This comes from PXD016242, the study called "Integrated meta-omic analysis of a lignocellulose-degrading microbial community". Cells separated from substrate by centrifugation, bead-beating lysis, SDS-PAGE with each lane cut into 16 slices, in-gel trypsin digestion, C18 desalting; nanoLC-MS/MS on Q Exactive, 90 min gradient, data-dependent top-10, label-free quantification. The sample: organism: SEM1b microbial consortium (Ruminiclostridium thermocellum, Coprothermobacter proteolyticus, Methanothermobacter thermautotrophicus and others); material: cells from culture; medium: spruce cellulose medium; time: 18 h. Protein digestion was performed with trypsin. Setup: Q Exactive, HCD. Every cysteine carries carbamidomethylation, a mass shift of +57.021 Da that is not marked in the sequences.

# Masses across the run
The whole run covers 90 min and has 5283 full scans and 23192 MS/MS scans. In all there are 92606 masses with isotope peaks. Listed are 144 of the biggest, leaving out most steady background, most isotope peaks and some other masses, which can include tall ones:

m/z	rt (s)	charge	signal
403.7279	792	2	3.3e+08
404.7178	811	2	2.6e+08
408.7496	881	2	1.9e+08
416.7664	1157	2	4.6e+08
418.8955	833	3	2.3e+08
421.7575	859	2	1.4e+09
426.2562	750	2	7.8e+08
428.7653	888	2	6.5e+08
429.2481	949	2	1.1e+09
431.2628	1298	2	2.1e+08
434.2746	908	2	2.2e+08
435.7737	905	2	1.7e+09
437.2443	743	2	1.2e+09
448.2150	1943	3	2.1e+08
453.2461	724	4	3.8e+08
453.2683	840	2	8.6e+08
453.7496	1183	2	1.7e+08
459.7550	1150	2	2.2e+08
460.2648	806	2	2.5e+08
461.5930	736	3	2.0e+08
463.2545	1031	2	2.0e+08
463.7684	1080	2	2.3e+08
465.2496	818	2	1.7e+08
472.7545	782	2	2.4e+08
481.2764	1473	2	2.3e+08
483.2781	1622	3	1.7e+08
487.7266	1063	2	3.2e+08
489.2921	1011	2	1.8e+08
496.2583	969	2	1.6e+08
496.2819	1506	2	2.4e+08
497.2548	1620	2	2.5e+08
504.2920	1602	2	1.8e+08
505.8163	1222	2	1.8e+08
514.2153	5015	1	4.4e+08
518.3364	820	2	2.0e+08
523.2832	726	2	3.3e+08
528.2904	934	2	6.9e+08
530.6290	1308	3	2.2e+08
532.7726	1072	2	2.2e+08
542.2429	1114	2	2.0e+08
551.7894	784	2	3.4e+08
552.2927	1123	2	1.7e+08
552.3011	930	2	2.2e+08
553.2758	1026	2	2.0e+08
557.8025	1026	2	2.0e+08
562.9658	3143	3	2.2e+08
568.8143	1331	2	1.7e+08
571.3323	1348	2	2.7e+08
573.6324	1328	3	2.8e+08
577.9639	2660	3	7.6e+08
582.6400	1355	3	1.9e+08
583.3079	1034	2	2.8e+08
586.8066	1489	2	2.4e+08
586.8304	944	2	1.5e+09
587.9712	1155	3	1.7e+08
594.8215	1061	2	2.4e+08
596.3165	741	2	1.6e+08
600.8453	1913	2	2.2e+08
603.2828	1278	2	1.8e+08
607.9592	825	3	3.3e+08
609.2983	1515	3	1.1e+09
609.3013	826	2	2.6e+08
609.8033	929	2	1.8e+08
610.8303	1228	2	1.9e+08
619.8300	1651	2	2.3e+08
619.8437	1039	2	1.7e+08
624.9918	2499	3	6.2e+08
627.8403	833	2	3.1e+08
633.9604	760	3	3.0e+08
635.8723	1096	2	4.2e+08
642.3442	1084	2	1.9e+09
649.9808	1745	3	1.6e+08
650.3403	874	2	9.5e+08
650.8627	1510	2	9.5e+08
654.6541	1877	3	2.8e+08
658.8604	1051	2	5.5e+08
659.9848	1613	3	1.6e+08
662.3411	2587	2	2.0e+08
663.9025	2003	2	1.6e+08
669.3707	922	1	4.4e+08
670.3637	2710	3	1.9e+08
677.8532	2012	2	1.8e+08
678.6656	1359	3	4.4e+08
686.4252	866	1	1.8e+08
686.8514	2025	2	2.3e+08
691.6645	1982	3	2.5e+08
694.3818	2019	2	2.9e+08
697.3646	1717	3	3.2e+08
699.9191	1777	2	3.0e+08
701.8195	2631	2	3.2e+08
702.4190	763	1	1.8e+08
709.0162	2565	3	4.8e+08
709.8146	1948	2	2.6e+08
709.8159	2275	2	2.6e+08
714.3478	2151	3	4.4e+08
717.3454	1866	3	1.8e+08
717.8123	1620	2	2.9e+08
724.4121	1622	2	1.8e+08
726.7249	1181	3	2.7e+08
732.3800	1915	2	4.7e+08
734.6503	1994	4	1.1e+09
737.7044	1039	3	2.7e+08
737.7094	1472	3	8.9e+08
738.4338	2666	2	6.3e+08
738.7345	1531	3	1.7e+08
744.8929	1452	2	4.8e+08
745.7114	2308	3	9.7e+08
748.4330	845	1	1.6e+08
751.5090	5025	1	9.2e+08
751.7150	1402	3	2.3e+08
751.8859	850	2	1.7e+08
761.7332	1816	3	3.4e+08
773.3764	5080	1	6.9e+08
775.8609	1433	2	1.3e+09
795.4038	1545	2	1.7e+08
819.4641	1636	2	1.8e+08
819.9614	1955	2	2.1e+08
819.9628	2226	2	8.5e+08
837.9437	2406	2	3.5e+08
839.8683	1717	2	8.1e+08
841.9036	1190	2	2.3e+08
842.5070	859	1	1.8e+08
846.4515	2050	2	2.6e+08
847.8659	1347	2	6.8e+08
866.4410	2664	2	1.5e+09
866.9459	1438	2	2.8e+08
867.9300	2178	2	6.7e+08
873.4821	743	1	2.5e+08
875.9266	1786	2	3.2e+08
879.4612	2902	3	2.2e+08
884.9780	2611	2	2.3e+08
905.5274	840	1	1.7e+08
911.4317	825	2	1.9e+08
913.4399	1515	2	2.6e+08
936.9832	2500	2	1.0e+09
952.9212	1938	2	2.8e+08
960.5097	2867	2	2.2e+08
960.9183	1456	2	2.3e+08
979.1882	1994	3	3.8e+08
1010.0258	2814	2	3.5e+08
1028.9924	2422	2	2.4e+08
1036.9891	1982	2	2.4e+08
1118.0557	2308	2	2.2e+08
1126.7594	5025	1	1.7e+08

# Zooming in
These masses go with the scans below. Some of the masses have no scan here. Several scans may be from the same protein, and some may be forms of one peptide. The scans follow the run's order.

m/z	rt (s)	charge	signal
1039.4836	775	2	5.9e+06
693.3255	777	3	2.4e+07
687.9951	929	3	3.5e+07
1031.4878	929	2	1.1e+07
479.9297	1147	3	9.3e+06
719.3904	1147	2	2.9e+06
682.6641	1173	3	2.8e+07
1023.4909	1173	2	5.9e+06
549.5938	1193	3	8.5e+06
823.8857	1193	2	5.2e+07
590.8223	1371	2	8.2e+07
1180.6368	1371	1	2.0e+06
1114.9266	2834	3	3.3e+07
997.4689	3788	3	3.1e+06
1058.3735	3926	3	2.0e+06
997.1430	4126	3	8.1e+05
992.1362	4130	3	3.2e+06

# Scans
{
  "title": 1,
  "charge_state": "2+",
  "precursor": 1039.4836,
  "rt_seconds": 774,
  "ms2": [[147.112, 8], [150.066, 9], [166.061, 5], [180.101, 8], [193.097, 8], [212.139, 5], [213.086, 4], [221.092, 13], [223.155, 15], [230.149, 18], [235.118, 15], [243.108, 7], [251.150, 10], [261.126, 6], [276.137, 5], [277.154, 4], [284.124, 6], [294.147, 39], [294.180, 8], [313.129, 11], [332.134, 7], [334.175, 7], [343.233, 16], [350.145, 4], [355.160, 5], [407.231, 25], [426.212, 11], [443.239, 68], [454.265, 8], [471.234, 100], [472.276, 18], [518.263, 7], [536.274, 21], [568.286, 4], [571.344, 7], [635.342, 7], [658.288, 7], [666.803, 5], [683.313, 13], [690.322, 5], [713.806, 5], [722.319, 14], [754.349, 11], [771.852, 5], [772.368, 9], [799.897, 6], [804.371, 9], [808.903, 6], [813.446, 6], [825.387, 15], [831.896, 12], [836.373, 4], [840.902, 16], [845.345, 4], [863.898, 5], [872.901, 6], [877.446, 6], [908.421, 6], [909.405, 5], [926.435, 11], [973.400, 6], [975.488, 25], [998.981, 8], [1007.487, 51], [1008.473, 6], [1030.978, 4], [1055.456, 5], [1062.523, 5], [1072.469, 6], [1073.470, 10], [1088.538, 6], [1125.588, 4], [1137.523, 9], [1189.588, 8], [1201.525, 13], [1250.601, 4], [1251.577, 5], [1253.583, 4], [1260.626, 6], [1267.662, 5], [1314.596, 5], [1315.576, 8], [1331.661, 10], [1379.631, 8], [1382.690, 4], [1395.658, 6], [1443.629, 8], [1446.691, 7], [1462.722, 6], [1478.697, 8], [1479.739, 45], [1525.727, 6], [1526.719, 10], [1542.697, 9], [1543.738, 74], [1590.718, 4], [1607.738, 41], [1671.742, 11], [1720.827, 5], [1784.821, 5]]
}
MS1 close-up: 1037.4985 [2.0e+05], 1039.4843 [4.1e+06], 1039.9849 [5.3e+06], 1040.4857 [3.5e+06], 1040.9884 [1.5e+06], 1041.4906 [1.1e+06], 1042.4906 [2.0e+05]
Peak annotations: y1 = 147.112, a2 = 193.097, int. PD = 213.086, b2 = 221.092, int. IH-CO = 223.155, y2-CH4SO = 230.149, int. HP = 235.118, int. QN = 243.108, int. IH = 251.150, int. LM[Oxidation] = 261.126, y2-H2O = 276.137, int. YI = 277.154, int. PDA = 284.124, y2 = 294.147, b3 = 334.175, y3-CH4SO = 343.233, int. HPD = 350.145, int. PDAA = 355.160, y3 = 407.231, a4 = 443.239, b4 = 471.234, y4-CH4SO = 472.276, y4-H2O = 518.263, y4 = 536.274, b5 = 568.286, y5-CH4SO = 571.344, y5 = 635.342, b12²⁺ = 658.288, b6 = 683.313, b13-NH3²⁺ = 713.806, b13²⁺ = 722.319, b7 = 754.349, b14²⁺ = 771.852, y14-CH4SO²⁺ = 772.368, y14²⁺ = 804.371, y7-CH4SO = 813.446, b8 = 825.387, b15²⁺ = 836.373, y15-CH4SO²⁺ = 840.902, y15-H2O²⁺ = 863.898, y15²⁺ = 872.901, y7 = 877.446, b9-H2O = 908.421, b9 = 926.435, parent-CH4SO²⁺ = 1007.487, parent-NH3²⁺ = 1030.978, b10-H2O = 1055.456, b10 = 1073.470, y9-CH4SO = 1088.538, b11-CH4SO = 1137.523, y10-CH4SO = 1189.588, b11 = 1201.525, b12-CH4SO = 1251.577, y10 = 1253.583, y11-CH4SO = 1260.626, b12 = 1315.576, y12-CH4SO = 1331.661, b13-CH4SO = 1379.631, y12 = 1395.658, b13 = 1443.629, y13-CH4SO = 1446.691, b14-CH4SO = 1478.697, b14 = 1542.697, y14-CH4SO = 1543.738, y14-NH3 = 1590.718, y14 = 1607.738, b15 = 1671.742, b16-CH4SO = 1720.827, b16 = 1784.821
First choice: GYIHPDAATM[Oxidation]QNQVELM[Oxidation]K [firm]
From: Extracellular solute-binding protein family 1 (Cst_c26520, L7VS50, Thermoclostridium stercorarium)

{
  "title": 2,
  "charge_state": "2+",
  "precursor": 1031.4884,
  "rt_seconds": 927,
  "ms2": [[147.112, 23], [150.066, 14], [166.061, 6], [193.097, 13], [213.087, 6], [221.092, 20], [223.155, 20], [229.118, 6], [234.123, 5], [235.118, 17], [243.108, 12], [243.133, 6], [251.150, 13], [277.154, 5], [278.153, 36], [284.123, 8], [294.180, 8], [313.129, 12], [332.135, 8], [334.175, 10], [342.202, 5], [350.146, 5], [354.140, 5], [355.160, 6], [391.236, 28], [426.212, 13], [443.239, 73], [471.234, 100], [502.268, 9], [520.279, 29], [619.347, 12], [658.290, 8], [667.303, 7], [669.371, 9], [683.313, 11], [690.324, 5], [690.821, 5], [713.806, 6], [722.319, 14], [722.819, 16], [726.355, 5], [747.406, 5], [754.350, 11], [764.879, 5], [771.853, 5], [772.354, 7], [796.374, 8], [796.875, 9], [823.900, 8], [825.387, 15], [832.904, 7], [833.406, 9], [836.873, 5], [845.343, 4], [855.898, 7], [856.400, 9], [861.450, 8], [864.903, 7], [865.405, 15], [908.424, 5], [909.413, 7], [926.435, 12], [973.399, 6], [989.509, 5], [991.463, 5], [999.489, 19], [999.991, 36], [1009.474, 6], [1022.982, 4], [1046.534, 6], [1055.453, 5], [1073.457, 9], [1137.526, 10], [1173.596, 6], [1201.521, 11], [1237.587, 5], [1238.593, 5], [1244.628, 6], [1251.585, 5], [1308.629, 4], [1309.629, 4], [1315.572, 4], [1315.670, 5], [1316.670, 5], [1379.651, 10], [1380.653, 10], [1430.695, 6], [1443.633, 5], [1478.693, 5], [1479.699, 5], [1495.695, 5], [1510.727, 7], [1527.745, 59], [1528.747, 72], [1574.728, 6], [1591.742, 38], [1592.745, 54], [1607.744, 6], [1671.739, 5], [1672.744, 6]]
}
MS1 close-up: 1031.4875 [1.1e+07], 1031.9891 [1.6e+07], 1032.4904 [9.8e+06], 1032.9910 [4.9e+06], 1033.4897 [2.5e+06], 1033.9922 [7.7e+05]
Against scan 1, this peptide measures about 15.99 Da lighter. The peaks in common include scan 1's b11, b12, b12²⁺, b13, b13²⁺, b14²⁺, b15 and y1. Shifted by that mass: scan 1's y2 to 278.153, y3 to 391.236, y4 to 520.279, y5 to 619.347, y7 to 861.450.
Peak annotations: y1 = 147.112, a2 = 193.097, int. PD = 213.087, b2 = 221.092, int. IH-CO = 223.155, int. VE = 229.118, int. HP = 235.118, int. QN = 243.108, int. EL = 243.133, int. IH = 251.150, int. YI = 277.154, y2 = 278.153, int. PDA = 284.123, b3 = 334.175, int. VEL = 342.202, int. HPD = 350.146, int. PDAA = 355.160, y3 = 391.236, a4 = 443.239, b4 = 471.234, y4-H2O = 502.268, y4 = 520.279, y5 = 619.347, b12²⁺ = 658.290, b6 = 683.313, b13-NH3²⁺ = 713.806, b13²⁺ = 722.319, b13²⁺ 13C = 722.819, a7 = 726.355, y6 = 747.406, b7 = 754.350, b14²⁺ = 771.853, b14²⁺ 13C = 772.354, y14²⁺ = 796.374, y14²⁺ 13C = 796.875, b8 = 825.387, y15-CH4SO²⁺ = 832.904, y15-CH4SO²⁺ 13C = 833.406, y15-H2O²⁺ = 855.898, y15-H2O²⁺ 13C = 856.400, y7 = 861.450, y15²⁺ = 864.903, y15²⁺ 13C = 865.405, b9-H2O = 908.424, b9 = 926.435, y8 = 989.509, parent-CH4SO²⁺ = 999.489, parent-CH4SO²⁺ 13C = 999.991, b10-CH4SO = 1009.474, parent-NH3²⁺ = 1022.982, b10-H2O = 1055.453, b11-CH4SO = 1137.526, y10-CH4SO = 1173.596, b11 = 1201.521, y10 = 1237.587, y10 13C = 1238.593, y11-CH4SO = 1244.628, y11 = 1308.629, y11 13C = 1309.629, b12 = 1315.572, y12-CH4SO = 1315.670, y12-CH4SO 13C = 1316.670, y12 = 1379.651, y12 13C = 1380.653, y13-CH4SO = 1430.695, b13 = 1443.633, b14-CH4SO = 1478.693, b14-CH4SO 13C = 1479.699, y14-CH4SO = 1527.745, y14-CH4SO 13C = 1528.747, y14-NH3 = 1574.728, y14 = 1591.742, y14 13C = 1592.745, b15-CH4SO = 1607.744, b15 = 1671.739, b15 13C = 1672.744
First choice: GYIHPDAATM[Oxidation]QNQVELMK [firm]
From: Extracellular solute-binding protein family 1 (Cst_c26520, L7VS50, Thermoclostridium stercorarium)

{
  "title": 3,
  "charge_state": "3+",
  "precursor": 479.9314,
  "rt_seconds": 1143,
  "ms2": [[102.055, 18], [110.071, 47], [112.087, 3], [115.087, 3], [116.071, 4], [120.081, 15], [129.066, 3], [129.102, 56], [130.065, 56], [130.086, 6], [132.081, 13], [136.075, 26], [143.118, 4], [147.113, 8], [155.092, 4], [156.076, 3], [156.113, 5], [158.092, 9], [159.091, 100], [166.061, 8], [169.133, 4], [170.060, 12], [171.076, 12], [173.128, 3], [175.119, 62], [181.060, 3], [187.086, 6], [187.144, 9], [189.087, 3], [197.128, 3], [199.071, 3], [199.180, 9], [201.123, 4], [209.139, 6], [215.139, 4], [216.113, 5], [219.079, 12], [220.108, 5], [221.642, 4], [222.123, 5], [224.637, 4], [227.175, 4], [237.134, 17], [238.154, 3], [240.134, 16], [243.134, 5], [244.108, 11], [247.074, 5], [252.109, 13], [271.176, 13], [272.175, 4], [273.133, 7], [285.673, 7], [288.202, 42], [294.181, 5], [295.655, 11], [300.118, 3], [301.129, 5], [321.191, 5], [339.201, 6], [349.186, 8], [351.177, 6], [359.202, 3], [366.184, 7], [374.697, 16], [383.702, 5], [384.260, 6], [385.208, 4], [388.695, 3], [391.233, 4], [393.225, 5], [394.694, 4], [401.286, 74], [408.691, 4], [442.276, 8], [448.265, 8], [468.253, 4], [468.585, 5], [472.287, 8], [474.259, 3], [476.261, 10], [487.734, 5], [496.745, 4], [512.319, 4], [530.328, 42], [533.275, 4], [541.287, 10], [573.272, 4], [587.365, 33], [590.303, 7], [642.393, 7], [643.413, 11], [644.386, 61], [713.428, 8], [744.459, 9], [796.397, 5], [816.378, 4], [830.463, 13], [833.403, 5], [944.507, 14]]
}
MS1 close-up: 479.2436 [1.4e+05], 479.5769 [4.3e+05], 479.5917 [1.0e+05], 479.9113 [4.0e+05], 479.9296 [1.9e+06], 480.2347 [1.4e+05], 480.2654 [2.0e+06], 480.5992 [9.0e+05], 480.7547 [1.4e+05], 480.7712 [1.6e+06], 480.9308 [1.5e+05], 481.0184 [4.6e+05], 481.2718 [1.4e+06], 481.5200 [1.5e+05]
Peak annotations: a1 = 102.055, imm H = 110.071, imm R-NH3 = 112.087, y1-NH3 = 158.092, imm W = 159.091, y1 = 175.119, int. LL-CO = 199.180, int. VH-CO = 209.139, int. WG-CO = 216.113, int. LL = 227.175, int. VH = 237.134, b2-H2O = 240.134, int. WG = 244.108, int. HN = 252.109, y2-NH3 = 271.176, int. NW-CO = 273.133, y4-NH3²⁺ = 285.673, y2 = 288.202, b5-H2O²⁺ = 295.655, int. NW = 301.129, b3-H2O = 339.201, int. VHN = 351.177, y3-NH3 = 384.260, b6-H2O²⁺ = 388.695, y3 = 401.286, b4-H2O = 476.261, y8²⁺ = 541.287, y4 = 587.365, b5-H2O = 590.303, y5 = 644.386, y6 = 830.463, b7-H2O = 833.403, y7 = 944.507
First choice: EKVHNWGWLLR [firm]
From: Extracellular solute-binding protein family 1 (Cst_c26520, L7VS50, Thermoclostridium stercorarium)

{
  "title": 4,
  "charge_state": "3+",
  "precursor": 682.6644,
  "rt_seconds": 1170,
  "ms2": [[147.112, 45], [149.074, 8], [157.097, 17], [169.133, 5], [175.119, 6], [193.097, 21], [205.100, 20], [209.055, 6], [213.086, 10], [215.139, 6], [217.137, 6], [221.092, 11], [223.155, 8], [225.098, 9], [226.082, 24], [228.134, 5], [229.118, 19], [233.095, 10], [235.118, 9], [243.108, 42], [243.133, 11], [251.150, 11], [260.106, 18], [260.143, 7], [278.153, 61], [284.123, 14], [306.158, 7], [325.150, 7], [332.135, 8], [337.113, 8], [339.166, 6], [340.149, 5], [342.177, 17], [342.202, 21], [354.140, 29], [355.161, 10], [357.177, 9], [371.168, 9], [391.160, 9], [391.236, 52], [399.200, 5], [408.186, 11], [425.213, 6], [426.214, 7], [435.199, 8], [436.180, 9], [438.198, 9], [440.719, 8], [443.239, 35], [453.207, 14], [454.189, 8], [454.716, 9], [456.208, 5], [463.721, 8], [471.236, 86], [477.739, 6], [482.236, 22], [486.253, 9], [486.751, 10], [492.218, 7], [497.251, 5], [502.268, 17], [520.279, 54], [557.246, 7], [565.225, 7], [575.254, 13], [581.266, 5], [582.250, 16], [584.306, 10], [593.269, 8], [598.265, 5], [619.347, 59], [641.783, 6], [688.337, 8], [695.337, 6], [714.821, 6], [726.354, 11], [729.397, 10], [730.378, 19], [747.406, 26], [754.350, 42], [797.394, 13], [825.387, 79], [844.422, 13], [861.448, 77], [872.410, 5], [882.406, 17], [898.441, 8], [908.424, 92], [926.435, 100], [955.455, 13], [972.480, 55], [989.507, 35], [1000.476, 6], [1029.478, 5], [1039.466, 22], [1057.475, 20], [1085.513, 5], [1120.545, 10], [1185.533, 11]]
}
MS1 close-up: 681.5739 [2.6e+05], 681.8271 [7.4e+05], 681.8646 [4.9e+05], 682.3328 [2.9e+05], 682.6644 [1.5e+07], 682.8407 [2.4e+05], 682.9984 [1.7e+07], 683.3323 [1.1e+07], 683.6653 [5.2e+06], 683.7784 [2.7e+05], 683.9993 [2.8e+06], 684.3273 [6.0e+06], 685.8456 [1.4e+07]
Against scan 2, the neutral mass is about 15.99 Da lighter. Recurring here: scan 2's y1, y2, y3, y4, y5, y6, y7 and y8. Shifted by that mass: that scan's b11 to 1185.533.
Peak annotations: y1 = 147.112, a2 = 193.097, int. TM-CO = 205.100, int. PD = 213.086, int. EL-CO = 215.139, b2 = 221.092, int. IH-CO = 223.155, int. QV = 228.134, int. VE = 229.118, int. TM = 233.095, int. HP = 235.118, int. QN = 243.108, int. EL = 243.133, int. IH = 251.150, int. MQ = 260.106, y2-H2O = 260.143, y2 = 278.153, int. PDA = 284.123, int. QVE-H2O = 339.166, int. NQV = 342.177, int. VEL = 342.202, int. PDAA = 355.161, int. QVE = 357.177, int. QNQ = 371.168, y3 = 391.236, a4 = 443.239, b9-H2O²⁺ = 454.716, int. PDAAT = 456.208, b9²⁺ = 463.721, b4 = 471.236, y8-H2O²⁺ = 486.253, y8-H2O²⁺ 13C = 486.751, y4-H2O = 502.268, y4 = 520.279, b11²⁺ = 593.269, y5 = 619.347, b12-NH3²⁺ = 641.783, a7 = 726.354, y6-H2O = 729.397, y6-NH3 = 730.378, y6 = 747.406, b7 = 754.350, a8 = 797.394, b8 = 825.387, y7-NH3 = 844.422, y7 = 861.448, a9 = 898.441, b9-H2O = 908.424, b9 = 926.435, y8-NH3 = 972.480, y8 = 989.507, a10 = 1029.478, b10-H2O = 1039.466, b10 = 1057.475, y9 = 1120.545, b11 = 1185.533
First choice: GYIHPDAATMQNQVELMK [firm]
From: Extracellular solute-binding protein family 1 (Cst_c26520, L7VS50, Thermoclostridium stercorarium)

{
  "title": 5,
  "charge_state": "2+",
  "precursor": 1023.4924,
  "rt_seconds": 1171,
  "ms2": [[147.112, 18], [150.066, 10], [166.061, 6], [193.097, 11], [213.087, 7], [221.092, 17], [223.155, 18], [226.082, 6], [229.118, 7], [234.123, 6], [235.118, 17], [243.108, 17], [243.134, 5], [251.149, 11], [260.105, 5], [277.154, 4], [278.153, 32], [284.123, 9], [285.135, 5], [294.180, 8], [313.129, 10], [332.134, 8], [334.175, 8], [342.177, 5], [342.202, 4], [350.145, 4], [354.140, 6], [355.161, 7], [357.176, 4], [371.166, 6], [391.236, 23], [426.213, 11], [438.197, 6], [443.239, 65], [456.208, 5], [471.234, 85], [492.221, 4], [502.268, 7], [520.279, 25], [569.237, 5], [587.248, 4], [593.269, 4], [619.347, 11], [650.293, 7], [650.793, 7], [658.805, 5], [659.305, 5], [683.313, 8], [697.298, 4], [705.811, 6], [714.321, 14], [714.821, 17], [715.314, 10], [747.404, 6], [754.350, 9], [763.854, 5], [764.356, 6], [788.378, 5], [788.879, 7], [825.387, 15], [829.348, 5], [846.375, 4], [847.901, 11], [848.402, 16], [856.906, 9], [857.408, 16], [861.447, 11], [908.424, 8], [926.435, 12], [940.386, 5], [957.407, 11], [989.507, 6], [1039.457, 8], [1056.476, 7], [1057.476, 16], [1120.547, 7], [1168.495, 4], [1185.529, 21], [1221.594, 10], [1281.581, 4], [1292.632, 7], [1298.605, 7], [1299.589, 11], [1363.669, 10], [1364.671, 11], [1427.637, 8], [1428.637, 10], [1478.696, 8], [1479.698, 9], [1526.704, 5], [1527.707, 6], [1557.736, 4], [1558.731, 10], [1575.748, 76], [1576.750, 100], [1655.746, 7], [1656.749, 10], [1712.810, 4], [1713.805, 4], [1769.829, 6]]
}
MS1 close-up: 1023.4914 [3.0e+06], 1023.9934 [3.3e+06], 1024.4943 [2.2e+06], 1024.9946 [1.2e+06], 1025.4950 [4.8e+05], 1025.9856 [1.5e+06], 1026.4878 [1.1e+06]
The same neutral mass as scan 4, in a different charge state and at about the same time. Shared peaks include that scan's y2, y3, y4, y5, y6, y7, y8 and y9.
Peak annotations: y1 = 147.112, a2 = 193.097, int. PD = 213.087, b2 = 221.092, int. IH-CO = 223.155, int. VE = 229.118, int. HP = 235.118, int. QN = 243.108, int. EL = 243.134, int. IH = 251.149, int. MQ = 260.105, int. YI = 277.154, y2 = 278.153, int. PDA = 284.123, b3 = 334.175, int. NQV = 342.177, int. VEL = 342.202, int. HPD = 350.145, int. PDAA = 355.161, int. QVE = 357.176, int. QNQ = 371.166, y3 = 391.236, a4 = 443.239, int. PDAAT = 456.208, b4 = 471.234, y4-H2O = 502.268, y4 = 520.279, int. PDAATM = 587.248, b11²⁺ = 593.269, y5 = 619.347, b12²⁺ = 650.293, b12²⁺ 13C = 650.793, b6 = 683.313, b13-NH3²⁺ = 705.811, b13²⁺ = 714.321, b13²⁺ 13C = 714.821, y6 = 747.404, b7 = 754.350, b14²⁺ = 763.854, b14²⁺ 13C = 764.356, y14²⁺ = 788.378, y14²⁺ 13C = 788.879, b8 = 825.387, y15-H2O²⁺ = 847.901, y15-H2O²⁺ 13C = 848.402, y15²⁺ = 856.906, y15²⁺ 13C = 857.408, y7 = 861.447, b9-H2O = 908.424, b9 = 926.435, y8 = 989.507, b10-H2O = 1039.457, b10 = 1057.476, y9 = 1120.547, b11 = 1185.529, y10 = 1221.594, y11 = 1292.632, y12 = 1363.669, y12 13C = 1364.671, b13 = 1427.637, b13 13C = 1428.637, y13 = 1478.696, y13 13C = 1479.698, b14 = 1526.704, b14 13C = 1527.707, y14-H2O = 1557.736, y14-NH3 = 1558.731, y14 = 1575.748, y14 13C = 1576.750, b15 = 1655.746, b15 13C = 1656.749, y15 = 1712.810, y15 13C = 1713.805
First choice: GYIHPDAATMQNQVELMK [firm]
From: Extracellular solute-binding protein family 1 (Cst_c26520, L7VS50, Thermoclostridium stercorarium)

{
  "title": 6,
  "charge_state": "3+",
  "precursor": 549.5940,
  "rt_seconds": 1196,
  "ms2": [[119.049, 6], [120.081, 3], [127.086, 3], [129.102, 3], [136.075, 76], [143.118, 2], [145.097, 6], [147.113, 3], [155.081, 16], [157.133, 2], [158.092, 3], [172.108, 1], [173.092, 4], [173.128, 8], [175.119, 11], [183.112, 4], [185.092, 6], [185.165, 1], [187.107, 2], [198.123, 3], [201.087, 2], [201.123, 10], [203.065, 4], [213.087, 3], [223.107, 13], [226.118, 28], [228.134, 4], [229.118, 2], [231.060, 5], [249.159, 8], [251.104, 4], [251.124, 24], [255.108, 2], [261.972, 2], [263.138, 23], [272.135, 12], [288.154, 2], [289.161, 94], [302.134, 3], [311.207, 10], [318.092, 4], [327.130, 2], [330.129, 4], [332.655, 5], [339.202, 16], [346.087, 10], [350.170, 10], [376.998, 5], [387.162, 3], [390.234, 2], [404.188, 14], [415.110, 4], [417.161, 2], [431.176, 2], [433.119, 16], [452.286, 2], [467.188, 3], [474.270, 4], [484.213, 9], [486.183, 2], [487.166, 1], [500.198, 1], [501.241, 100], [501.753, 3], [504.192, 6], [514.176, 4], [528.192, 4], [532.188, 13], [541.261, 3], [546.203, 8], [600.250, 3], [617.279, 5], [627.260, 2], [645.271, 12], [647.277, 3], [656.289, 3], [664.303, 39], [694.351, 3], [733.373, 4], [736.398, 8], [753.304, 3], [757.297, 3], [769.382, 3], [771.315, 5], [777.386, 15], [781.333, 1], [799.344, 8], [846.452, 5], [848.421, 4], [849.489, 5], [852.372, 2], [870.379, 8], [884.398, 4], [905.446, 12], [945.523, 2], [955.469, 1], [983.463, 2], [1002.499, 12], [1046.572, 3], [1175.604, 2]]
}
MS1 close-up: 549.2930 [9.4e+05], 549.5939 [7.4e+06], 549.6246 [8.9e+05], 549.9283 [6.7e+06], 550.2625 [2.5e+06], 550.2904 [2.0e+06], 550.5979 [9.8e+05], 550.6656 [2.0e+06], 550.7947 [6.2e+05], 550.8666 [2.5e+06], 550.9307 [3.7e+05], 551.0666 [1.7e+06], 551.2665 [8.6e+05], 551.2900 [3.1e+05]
Peak annotations: int. PG-CO = 127.086, imm Y = 136.075, int. PG = 155.081, y1-NH3 = 158.092, a2 = 173.128, y1 = 175.119, b2-H2O = 183.112, int. PD-CO = 185.092, b2 = 201.123, int. SD = 203.065, int. PD = 213.087, int. PGA = 226.118, int. DD = 231.060, y4²⁺ = 251.124, y2-NH3 = 272.135, a3 = 288.154, y2 = 289.161, int. SDD = 318.092, int. PDN = 327.130, int. DDV = 330.129, y5²⁺ = 332.655, int. PGAL = 339.202, int. DDD = 346.087, y3-NH3 = 387.162, y3 = 404.188, b4 = 431.176, int. SDDD = 433.119, y4-NH3 = 484.213, y4 = 501.241, y9²⁺ = 501.753, b5-H2O = 528.192, b5 = 546.203, a6 = 617.279, b6-H2O = 627.260, b6 = 645.271, y5-NH3 = 647.277, y5 = 664.303, y6 = 777.386, b8-H2O = 781.333, b8 = 799.344, y7 = 848.421, b9-H2O = 852.372, b9 = 870.379, y8 = 905.446, a10 = 955.469, b10 = 983.463, y9 = 1002.499
First choice: ISDDDVPGALYPDNR [firm]
From: Extracellular solute-binding protein family 1 (Cst_c26520, L7VS50, Thermoclostridium stercorarium)

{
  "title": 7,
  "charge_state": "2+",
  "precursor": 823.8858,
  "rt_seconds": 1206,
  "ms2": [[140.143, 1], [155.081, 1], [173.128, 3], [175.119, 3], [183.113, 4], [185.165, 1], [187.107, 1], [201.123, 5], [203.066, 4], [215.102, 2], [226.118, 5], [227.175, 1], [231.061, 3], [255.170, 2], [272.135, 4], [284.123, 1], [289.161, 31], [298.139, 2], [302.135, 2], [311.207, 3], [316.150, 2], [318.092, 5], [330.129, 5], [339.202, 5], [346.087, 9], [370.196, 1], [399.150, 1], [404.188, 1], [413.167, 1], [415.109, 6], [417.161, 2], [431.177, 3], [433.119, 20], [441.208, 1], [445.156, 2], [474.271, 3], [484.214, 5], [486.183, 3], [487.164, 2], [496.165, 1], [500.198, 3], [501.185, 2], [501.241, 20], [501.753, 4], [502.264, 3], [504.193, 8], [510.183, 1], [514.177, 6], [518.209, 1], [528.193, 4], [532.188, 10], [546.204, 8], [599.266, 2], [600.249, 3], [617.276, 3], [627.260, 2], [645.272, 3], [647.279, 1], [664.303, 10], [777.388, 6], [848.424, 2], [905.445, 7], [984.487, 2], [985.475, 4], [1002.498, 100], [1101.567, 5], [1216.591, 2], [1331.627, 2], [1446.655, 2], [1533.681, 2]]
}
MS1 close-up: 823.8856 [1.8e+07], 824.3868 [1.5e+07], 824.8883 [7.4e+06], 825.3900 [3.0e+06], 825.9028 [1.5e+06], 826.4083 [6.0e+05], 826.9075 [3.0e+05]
The same neutral mass as scan 6, in a different charge state and at about the same time. Shared peaks include scan 6's y3, y4, y5, y6, y7, y8, y9 and y9²⁺.
Peak annotations: int. PG = 155.081, a2 = 173.128, y1 = 175.119, b2-H2O = 183.113, int. DV-CO = 187.107, b2 = 201.123, int. SD = 203.066, int. DV = 215.102, int. PGA = 226.118, int. DD = 231.061, y2-NH3 = 272.135, y2 = 289.161, b3-H2O = 298.139, b3 = 316.150, int. SDD = 318.092, int. DDV = 330.129, int. PGAL = 339.202, int. DDD = 346.087, y3 = 404.188, b4-H2O = 413.167, b4 = 431.177, int. SDDD = 433.119, int. DDDV = 445.156, y4-NH3 = 484.214, y4 = 501.241, y9²⁺ = 501.753, int. PGALY = 502.264, a5 = 518.209, b5-H2O = 528.193, b5 = 546.204, a6 = 617.276, b6-H2O = 627.260, b6 = 645.272, y5-NH3 = 647.279, y5 = 664.303, y6 = 777.388, y7 = 848.424, y8 = 905.445, y9-H2O = 984.487, y9-NH3 = 985.475, y9 = 1002.498, y10 = 1101.567, y11 = 1216.591, y12 = 1331.627, y13 = 1446.655, y14 = 1533.681
First choice: ISDDDVPGALYPDNR [firm]
From: Extracellular solute-binding protein family 1 (Cst_c26520, L7VS50, Thermoclostridium stercorarium)

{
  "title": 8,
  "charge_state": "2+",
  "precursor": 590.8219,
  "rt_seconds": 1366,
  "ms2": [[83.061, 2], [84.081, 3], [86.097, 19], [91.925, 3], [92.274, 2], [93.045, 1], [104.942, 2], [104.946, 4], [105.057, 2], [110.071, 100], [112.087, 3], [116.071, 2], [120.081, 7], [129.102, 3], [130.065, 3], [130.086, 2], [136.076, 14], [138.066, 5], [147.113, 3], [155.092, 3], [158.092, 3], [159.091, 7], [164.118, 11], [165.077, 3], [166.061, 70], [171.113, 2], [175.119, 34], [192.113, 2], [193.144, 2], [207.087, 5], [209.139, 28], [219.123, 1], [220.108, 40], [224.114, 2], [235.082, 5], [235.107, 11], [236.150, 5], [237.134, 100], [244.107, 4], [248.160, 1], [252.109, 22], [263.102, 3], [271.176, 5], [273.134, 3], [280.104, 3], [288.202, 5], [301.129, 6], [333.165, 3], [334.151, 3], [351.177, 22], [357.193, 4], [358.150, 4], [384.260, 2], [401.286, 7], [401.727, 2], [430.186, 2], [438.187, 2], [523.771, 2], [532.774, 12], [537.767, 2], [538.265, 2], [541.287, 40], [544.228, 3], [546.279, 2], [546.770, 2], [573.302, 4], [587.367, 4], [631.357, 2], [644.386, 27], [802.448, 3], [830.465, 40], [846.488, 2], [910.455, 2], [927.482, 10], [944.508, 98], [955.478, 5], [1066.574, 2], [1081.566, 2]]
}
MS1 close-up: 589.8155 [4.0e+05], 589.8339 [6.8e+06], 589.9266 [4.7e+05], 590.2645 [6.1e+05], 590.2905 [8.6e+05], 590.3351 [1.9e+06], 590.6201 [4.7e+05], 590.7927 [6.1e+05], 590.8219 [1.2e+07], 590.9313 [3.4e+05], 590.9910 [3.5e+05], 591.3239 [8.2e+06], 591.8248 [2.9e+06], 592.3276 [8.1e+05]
Compared with scan 3, this peptide measures about 257.14 Da lighter. The peaks in common include that scan's y1, y2, y3, y4, y5, y6, y7 and y8²⁺.
Peak annotations: imm L/I = 86.097, imm H = 110.071, imm R-NH3 = 112.087, y1-NH3 = 158.092, imm W = 159.091, y1 = 175.119, a2 = 209.139, b2-H2O = 219.123, int. HN-CO = 224.114, b2 = 237.134, int. WG = 244.107, int. HN = 252.109, y2-NH3 = 271.176, int. NW-CO = 273.134, y2 = 288.202, int. NW = 301.129, b3-H2O = 333.165, b3-NH3 = 334.151, b3 = 351.177, int. GWL = 357.193, int. NWG = 358.150, y3-NH3 = 384.260, y3 = 401.286, int. WGW = 430.186, int. HNW = 438.187, y8-NH3²⁺ = 532.774, y8²⁺ = 541.287, int. NWGW = 544.228, y4 = 587.367, y5 = 644.386, y6 = 830.465, y7-NH3 = 927.482, y7 = 944.508, y8 = 1081.566
First choice: VHNWGWLLR [firm]
From: Extracellular solute-binding protein family 1 (Cst_c26520, L7VS50, Thermoclostridium stercorarium)

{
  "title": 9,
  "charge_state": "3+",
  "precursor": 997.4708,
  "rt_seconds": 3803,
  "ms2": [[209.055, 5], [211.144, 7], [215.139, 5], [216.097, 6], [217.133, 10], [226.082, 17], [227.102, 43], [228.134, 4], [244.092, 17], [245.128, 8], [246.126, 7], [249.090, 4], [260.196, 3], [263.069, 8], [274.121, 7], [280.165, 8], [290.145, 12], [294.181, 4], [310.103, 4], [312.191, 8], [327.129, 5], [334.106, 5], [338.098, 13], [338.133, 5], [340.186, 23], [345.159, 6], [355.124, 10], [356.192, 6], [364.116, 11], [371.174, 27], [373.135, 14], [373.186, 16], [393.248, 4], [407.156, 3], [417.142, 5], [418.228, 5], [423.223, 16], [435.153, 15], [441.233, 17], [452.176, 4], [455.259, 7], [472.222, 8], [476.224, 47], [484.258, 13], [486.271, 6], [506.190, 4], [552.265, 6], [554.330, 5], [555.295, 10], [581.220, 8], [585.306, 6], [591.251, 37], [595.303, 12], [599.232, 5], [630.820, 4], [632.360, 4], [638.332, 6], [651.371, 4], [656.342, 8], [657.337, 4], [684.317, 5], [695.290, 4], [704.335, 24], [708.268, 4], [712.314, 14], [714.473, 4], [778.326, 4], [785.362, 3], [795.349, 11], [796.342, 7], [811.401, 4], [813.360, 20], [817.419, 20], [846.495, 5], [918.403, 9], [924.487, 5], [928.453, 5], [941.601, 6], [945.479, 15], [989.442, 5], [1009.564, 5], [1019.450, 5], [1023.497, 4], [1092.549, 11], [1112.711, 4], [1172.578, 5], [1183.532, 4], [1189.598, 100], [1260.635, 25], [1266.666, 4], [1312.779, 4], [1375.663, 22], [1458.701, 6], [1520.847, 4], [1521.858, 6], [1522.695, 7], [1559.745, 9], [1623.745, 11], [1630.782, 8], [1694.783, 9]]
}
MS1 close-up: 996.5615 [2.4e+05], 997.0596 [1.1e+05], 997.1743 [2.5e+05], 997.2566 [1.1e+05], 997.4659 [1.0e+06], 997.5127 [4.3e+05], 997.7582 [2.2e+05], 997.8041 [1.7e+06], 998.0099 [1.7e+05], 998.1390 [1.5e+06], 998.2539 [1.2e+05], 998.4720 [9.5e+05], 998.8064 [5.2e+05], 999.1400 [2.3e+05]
Peak annotations: int. IP = 211.144, a2 = 216.097, int. PF-CO = 217.133, b2-H2O = 226.082, int. EP = 227.102, b2 = 244.092, int. PF = 245.128, int. LC-CO = 246.126, int. TM[Oxidation] = 249.090, int. M[Oxidation]D = 263.069, int. LC = 274.121, y2 = 290.145, int. M[Oxidation]DA = 334.106, int. CIA = 345.159, b3-H2O = 355.124, int. TM[Oxidation]D = 364.116, int. PLC = 371.174, b3 = 373.135, int. PFQ = 373.186, int. DWD = 417.142, int. ATM[Oxidation]D = 435.153, b4-H2O = 452.176, y3 = 476.224, int. IPLC = 484.258, int. PFQL = 486.271, int. PLCIA = 555.295, y4 = 591.251, y9²⁺ = 595.303, y10²⁺ = 630.820, int. PLCIAT = 656.342, y5 = 704.335, y6 = 817.419, y7-NH3 = 928.453, y7 = 945.479, y8 = 1092.549, y9-NH3 = 1172.578, y9 = 1189.598, y10 = 1260.635, y11 = 1375.663, y12-CH4SO = 1458.701, y12 = 1522.695, y13-CH4SO = 1559.745, y13 = 1623.745, y14-CH4SO = 1630.782, y14 = 1694.783
First choice: ENEPDIIPLCIATM[Oxidation]DAPFQLLDWDR as its M+2 isotope [firm]
From: Extracellular solute-binding protein family 1 (Cst_c26520, L7VS50, Thermoclostridium stercorarium)

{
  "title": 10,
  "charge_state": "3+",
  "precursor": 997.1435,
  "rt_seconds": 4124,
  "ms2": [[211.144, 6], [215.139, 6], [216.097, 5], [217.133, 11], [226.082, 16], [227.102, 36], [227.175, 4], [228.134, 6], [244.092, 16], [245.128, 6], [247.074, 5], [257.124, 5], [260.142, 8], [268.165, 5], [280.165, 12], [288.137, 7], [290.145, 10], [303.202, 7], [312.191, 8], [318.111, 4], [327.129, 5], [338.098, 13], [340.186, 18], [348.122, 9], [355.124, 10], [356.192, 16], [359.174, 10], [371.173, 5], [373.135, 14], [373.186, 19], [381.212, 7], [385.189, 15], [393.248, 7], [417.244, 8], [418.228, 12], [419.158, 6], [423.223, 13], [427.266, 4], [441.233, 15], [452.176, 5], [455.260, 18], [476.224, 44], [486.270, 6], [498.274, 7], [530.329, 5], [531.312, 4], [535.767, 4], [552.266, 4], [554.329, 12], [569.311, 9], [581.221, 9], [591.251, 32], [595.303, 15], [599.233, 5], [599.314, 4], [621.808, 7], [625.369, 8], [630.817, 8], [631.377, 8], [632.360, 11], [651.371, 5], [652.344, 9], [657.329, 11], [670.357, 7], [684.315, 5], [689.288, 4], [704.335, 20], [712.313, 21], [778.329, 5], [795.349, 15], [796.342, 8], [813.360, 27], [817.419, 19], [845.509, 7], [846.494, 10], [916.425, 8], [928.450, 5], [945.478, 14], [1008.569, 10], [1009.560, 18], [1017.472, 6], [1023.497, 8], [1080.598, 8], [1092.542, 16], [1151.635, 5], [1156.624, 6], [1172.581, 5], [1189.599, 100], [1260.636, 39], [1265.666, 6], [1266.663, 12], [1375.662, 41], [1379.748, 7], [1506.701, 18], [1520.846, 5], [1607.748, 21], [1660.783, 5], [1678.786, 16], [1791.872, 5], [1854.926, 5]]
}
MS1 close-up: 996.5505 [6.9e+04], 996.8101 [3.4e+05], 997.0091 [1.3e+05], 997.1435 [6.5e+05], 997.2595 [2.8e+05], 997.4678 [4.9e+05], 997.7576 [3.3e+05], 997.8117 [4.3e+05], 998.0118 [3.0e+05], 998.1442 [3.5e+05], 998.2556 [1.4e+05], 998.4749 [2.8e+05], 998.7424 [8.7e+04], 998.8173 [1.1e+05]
Peak annotations: a2 = 216.097, int. PF-CO = 217.133, b2-H2O = 226.082, int. EP = 227.102, int. II = 227.175, b2 = 244.092, int. PF = 245.128, int. MD = 247.074, y2 = 290.145, int. MDA = 318.111, int. TMD = 348.122, b3-H2O = 355.124, b3 = 373.135, int. PFQ = 373.186, int. ATMD = 419.158, b4-H2O = 452.176, y3 = 476.224, int. PFQL = 486.270, y4 = 591.251, y9²⁺ = 595.303, y10²⁺ = 630.817, y5 = 704.335, y6 = 817.419, y7-NH3 = 928.450, y7 = 945.478, y8 = 1092.542, y9-NH3 = 1172.581, y9 = 1189.599, y10 = 1260.636, y11 = 1375.662, y12 = 1506.701, y13 = 1607.748, y14-H2O = 1660.783, y14 = 1678.786, y15 = 1791.872
First choice: ENEPDIIP[Oxidation]LCIATMDAPFQLLDWDR as its M+1 isotope [fair] / ENEP[Oxidation]DIIPLCIATMDAPFQLLDWDR as its M+1 isotope [speculative]
From: Extracellular solute-binding protein family 1 (Cst_c26520, L7VS50, Thermoclostridium stercorarium)

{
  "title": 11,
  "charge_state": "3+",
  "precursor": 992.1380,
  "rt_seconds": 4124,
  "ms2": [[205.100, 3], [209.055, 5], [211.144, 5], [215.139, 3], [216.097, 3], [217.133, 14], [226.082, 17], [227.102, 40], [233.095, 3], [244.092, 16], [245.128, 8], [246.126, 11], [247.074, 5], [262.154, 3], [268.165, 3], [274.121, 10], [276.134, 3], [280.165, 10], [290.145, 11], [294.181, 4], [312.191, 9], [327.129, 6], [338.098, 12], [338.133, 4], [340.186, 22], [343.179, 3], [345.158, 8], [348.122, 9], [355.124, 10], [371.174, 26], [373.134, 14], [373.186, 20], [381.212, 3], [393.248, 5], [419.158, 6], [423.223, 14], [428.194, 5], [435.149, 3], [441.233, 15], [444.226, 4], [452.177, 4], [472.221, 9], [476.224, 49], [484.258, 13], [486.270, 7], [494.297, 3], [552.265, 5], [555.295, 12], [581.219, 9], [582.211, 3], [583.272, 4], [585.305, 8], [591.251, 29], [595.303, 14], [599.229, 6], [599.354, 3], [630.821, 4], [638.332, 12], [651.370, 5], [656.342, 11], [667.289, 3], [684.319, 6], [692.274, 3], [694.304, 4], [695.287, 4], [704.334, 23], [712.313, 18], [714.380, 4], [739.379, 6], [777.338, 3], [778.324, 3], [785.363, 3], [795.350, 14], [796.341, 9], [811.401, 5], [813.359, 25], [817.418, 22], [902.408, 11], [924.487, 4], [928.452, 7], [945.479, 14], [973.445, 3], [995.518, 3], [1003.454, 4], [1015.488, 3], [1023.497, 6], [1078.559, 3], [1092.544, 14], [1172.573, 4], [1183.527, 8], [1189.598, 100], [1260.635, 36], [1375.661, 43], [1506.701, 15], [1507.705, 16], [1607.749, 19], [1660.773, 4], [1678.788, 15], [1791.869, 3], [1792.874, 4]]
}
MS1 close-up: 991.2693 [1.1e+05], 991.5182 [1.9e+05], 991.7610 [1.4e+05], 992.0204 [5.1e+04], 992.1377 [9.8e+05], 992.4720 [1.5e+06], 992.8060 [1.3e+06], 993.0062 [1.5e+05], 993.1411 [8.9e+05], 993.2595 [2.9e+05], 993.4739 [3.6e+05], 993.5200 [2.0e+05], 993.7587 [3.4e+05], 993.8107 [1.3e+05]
Peak annotations: int. TM-CO = 205.100, int. IP = 211.144, a2 = 216.097, int. PF-CO = 217.133, b2-H2O = 226.082, int. EP = 227.102, int. TM = 233.095, b2 = 244.092, int. PF = 245.128, int. LC-CO = 246.126, int. MD = 247.074, int. LC = 274.121, int. FQ = 276.134, y2 = 290.145, int. CIA = 345.158, int. TMD = 348.122, b3-H2O = 355.124, int. PLC = 371.174, b3 = 373.134, int. PFQ = 373.186, int. ATMD = 419.158, int. APFQ = 444.226, b4-H2O = 452.177, y3 = 476.224, int. IPLC = 484.258, int. PFQL = 486.270, int. PLCIA = 555.295, y4 = 591.251, y9²⁺ = 595.303, int. PFQLL = 599.354, y10²⁺ = 630.821, int. PLCIAT = 656.342, y5 = 704.334, int. PFQLLD = 714.380, y6 = 817.418, y7-NH3 = 928.452, y7 = 945.479, y8 = 1092.544, y9-NH3 = 1172.573, y9 = 1189.598, y10 = 1260.635, y11 = 1375.661, y12 = 1506.701, y12 13C = 1507.705, y13 = 1607.749, y14-H2O = 1660.773, y14 = 1678.788, y15 = 1791.869, y15 13C = 1792.874
First choice: ENEPDIIPLCIATMDAPFQLLDWDR as its M+2 isotope [fair] / ENEPDIPILCIATMDAPFQLLDWDR as its M+2 isotope [speculative]
From: Extracellular solute-binding protein family 1 (Cst_c26520, L7VS50, Thermoclostridium stercorarium), if the peptide is right

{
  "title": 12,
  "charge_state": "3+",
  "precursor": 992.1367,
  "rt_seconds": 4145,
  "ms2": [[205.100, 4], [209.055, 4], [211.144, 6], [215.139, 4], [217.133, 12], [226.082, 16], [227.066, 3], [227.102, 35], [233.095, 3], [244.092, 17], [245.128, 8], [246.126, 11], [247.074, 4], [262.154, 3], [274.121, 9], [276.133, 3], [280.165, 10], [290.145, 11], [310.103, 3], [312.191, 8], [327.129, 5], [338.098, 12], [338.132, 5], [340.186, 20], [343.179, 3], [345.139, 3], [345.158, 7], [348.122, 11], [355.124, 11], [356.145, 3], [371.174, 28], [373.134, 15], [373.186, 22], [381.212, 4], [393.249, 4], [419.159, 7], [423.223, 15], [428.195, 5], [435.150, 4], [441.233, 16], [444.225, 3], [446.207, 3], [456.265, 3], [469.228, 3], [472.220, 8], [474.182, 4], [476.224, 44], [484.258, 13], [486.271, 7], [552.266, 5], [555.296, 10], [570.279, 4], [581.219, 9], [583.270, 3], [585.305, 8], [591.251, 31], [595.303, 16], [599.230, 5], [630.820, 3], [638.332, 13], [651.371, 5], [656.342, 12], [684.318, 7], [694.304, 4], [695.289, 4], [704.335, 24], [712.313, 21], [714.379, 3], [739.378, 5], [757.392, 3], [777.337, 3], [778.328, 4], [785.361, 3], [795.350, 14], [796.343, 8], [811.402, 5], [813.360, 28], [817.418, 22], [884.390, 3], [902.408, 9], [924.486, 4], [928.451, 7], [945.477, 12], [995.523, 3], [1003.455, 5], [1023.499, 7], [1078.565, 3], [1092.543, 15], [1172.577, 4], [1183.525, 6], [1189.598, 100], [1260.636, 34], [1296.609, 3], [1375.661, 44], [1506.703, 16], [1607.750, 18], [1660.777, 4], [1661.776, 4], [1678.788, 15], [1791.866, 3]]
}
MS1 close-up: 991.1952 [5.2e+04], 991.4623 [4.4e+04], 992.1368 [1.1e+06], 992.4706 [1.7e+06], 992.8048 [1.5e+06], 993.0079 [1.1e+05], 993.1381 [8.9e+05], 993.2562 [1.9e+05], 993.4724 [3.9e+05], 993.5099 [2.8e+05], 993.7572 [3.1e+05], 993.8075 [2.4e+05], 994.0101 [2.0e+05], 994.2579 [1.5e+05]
Peak annotations: int. TM-CO = 205.100, int. IP = 211.144, int. PF-CO = 217.133, b2-H2O = 226.082, b2-NH3 = 227.066, int. EP = 227.102, int. TM = 233.095, b2 = 244.092, int. PF = 245.128, int. LC-CO = 246.126, int. MD = 247.074, int. LC = 274.121, int. FQ = 276.133, y2 = 290.145, a3 = 345.139, int. CIA = 345.158, int. TMD = 348.122, b3-H2O = 355.124, int. PLC = 371.174, b3 = 373.134, int. PFQ = 373.186, int. ATMD = 419.159, int. APFQ = 444.225, int. CIAT = 446.207, y3 = 476.224, int. IPLC = 484.258, int. PFQL = 486.271, int. PLCIA = 555.296, y4 = 591.251, y9²⁺ = 595.303, y10²⁺ = 630.820, int. PLCIAT = 656.342, y5 = 704.335, int. PFQLLD = 714.379, y6 = 817.418, y7-NH3 = 928.451, y7 = 945.477, y8 = 1092.543, y9-NH3 = 1172.577, y9 = 1189.598, y10 = 1260.636, y11 = 1375.661, y12 = 1506.703, y13 = 1607.750, y14-H2O = 1660.777, y14-H2O 13C = 1661.776, y14 = 1678.788, y15 = 1791.866
First choice: ENEPDIIPLCIATMDAPFQLLDWDR as its M+2 isotope [fair] / ENEPDIPILCIATMDAPFQLLDWDR as its M+2 isotope [speculative]
From: Extracellular solute-binding protein family 1 (Cst_c26520, L7VS50, Thermoclostridium stercorarium), if the peptide is right

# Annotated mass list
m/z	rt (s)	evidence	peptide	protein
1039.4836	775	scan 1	GYIHPDAATM[Oxidation]QNQVELM[Oxidation]K	Extracellular solute-binding protein family 1 (L7VS50)
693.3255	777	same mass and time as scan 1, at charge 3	GYIHPDAATM[Oxidation]QNQVELM[Oxidation]K	Extracellular solute-binding protein family 1 (L7VS50)
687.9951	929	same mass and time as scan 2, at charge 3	GYIHPDAATM[Oxidation]QNQVELMK	Extracellular solute-binding protein family 1 (L7VS50)
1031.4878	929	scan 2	GYIHPDAATM[Oxidation]QNQVELMK	Extracellular solute-binding protein family 1 (L7VS50)
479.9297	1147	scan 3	EKVHNWGWLLR	Extracellular solute-binding protein family 1 (L7VS50)
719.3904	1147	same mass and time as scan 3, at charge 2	EKVHNWGWLLR	Extracellular solute-binding protein family 1 (L7VS50)
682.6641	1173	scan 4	GYIHPDAATMQNQVELMK	Extracellular solute-binding protein family 1 (L7VS50)
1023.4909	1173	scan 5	GYIHPDAATMQNQVELMK	Extracellular solute-binding protein family 1 (L7VS50)
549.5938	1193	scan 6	ISDDDVPGALYPDNR	Extracellular solute-binding protein family 1 (L7VS50)
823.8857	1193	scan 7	ISDDDVPGALYPDNR	Extracellular solute-binding protein family 1 (L7VS50)
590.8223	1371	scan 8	VHNWGWLLR	Extracellular solute-binding protein family 1 (L7VS50)
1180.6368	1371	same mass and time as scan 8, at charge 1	VHNWGWLLR	Extracellular solute-binding protein family 1 (L7VS50)
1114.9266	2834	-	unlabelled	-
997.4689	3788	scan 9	ENEPDIIPLCIATM[Oxidation]DAPFQLLDWDR as its M+2 isotope	Extracellular solute-binding protein family 1 (L7VS50)
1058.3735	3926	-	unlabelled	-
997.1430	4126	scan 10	ENEPDIIP[Oxidation]LCIATMDAPFQLLDWDR as its M+1 isotope (site uncertain)	Extracellular solute-binding protein family 1 (L7VS50)
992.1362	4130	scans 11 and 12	ENEPDIIPLCIATMDAPFQLLDWDR as its M+2 isotope (uncertain)	Extracellular solute-binding protein family 1 (L7VS50), if the peptide is right

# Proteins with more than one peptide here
- Scans 1, 2, 3, 4, 5, 6, 7, 8, 9 and 10: 5 peptides of Extracellular solute-binding protein family 1 (Cst_c26520, L7VS50, Thermoclostridium stercorarium). These scans cover residues 172-182, 211-250 and 277-294 of its 508 residues. Scans 11 and 12 may belong here too.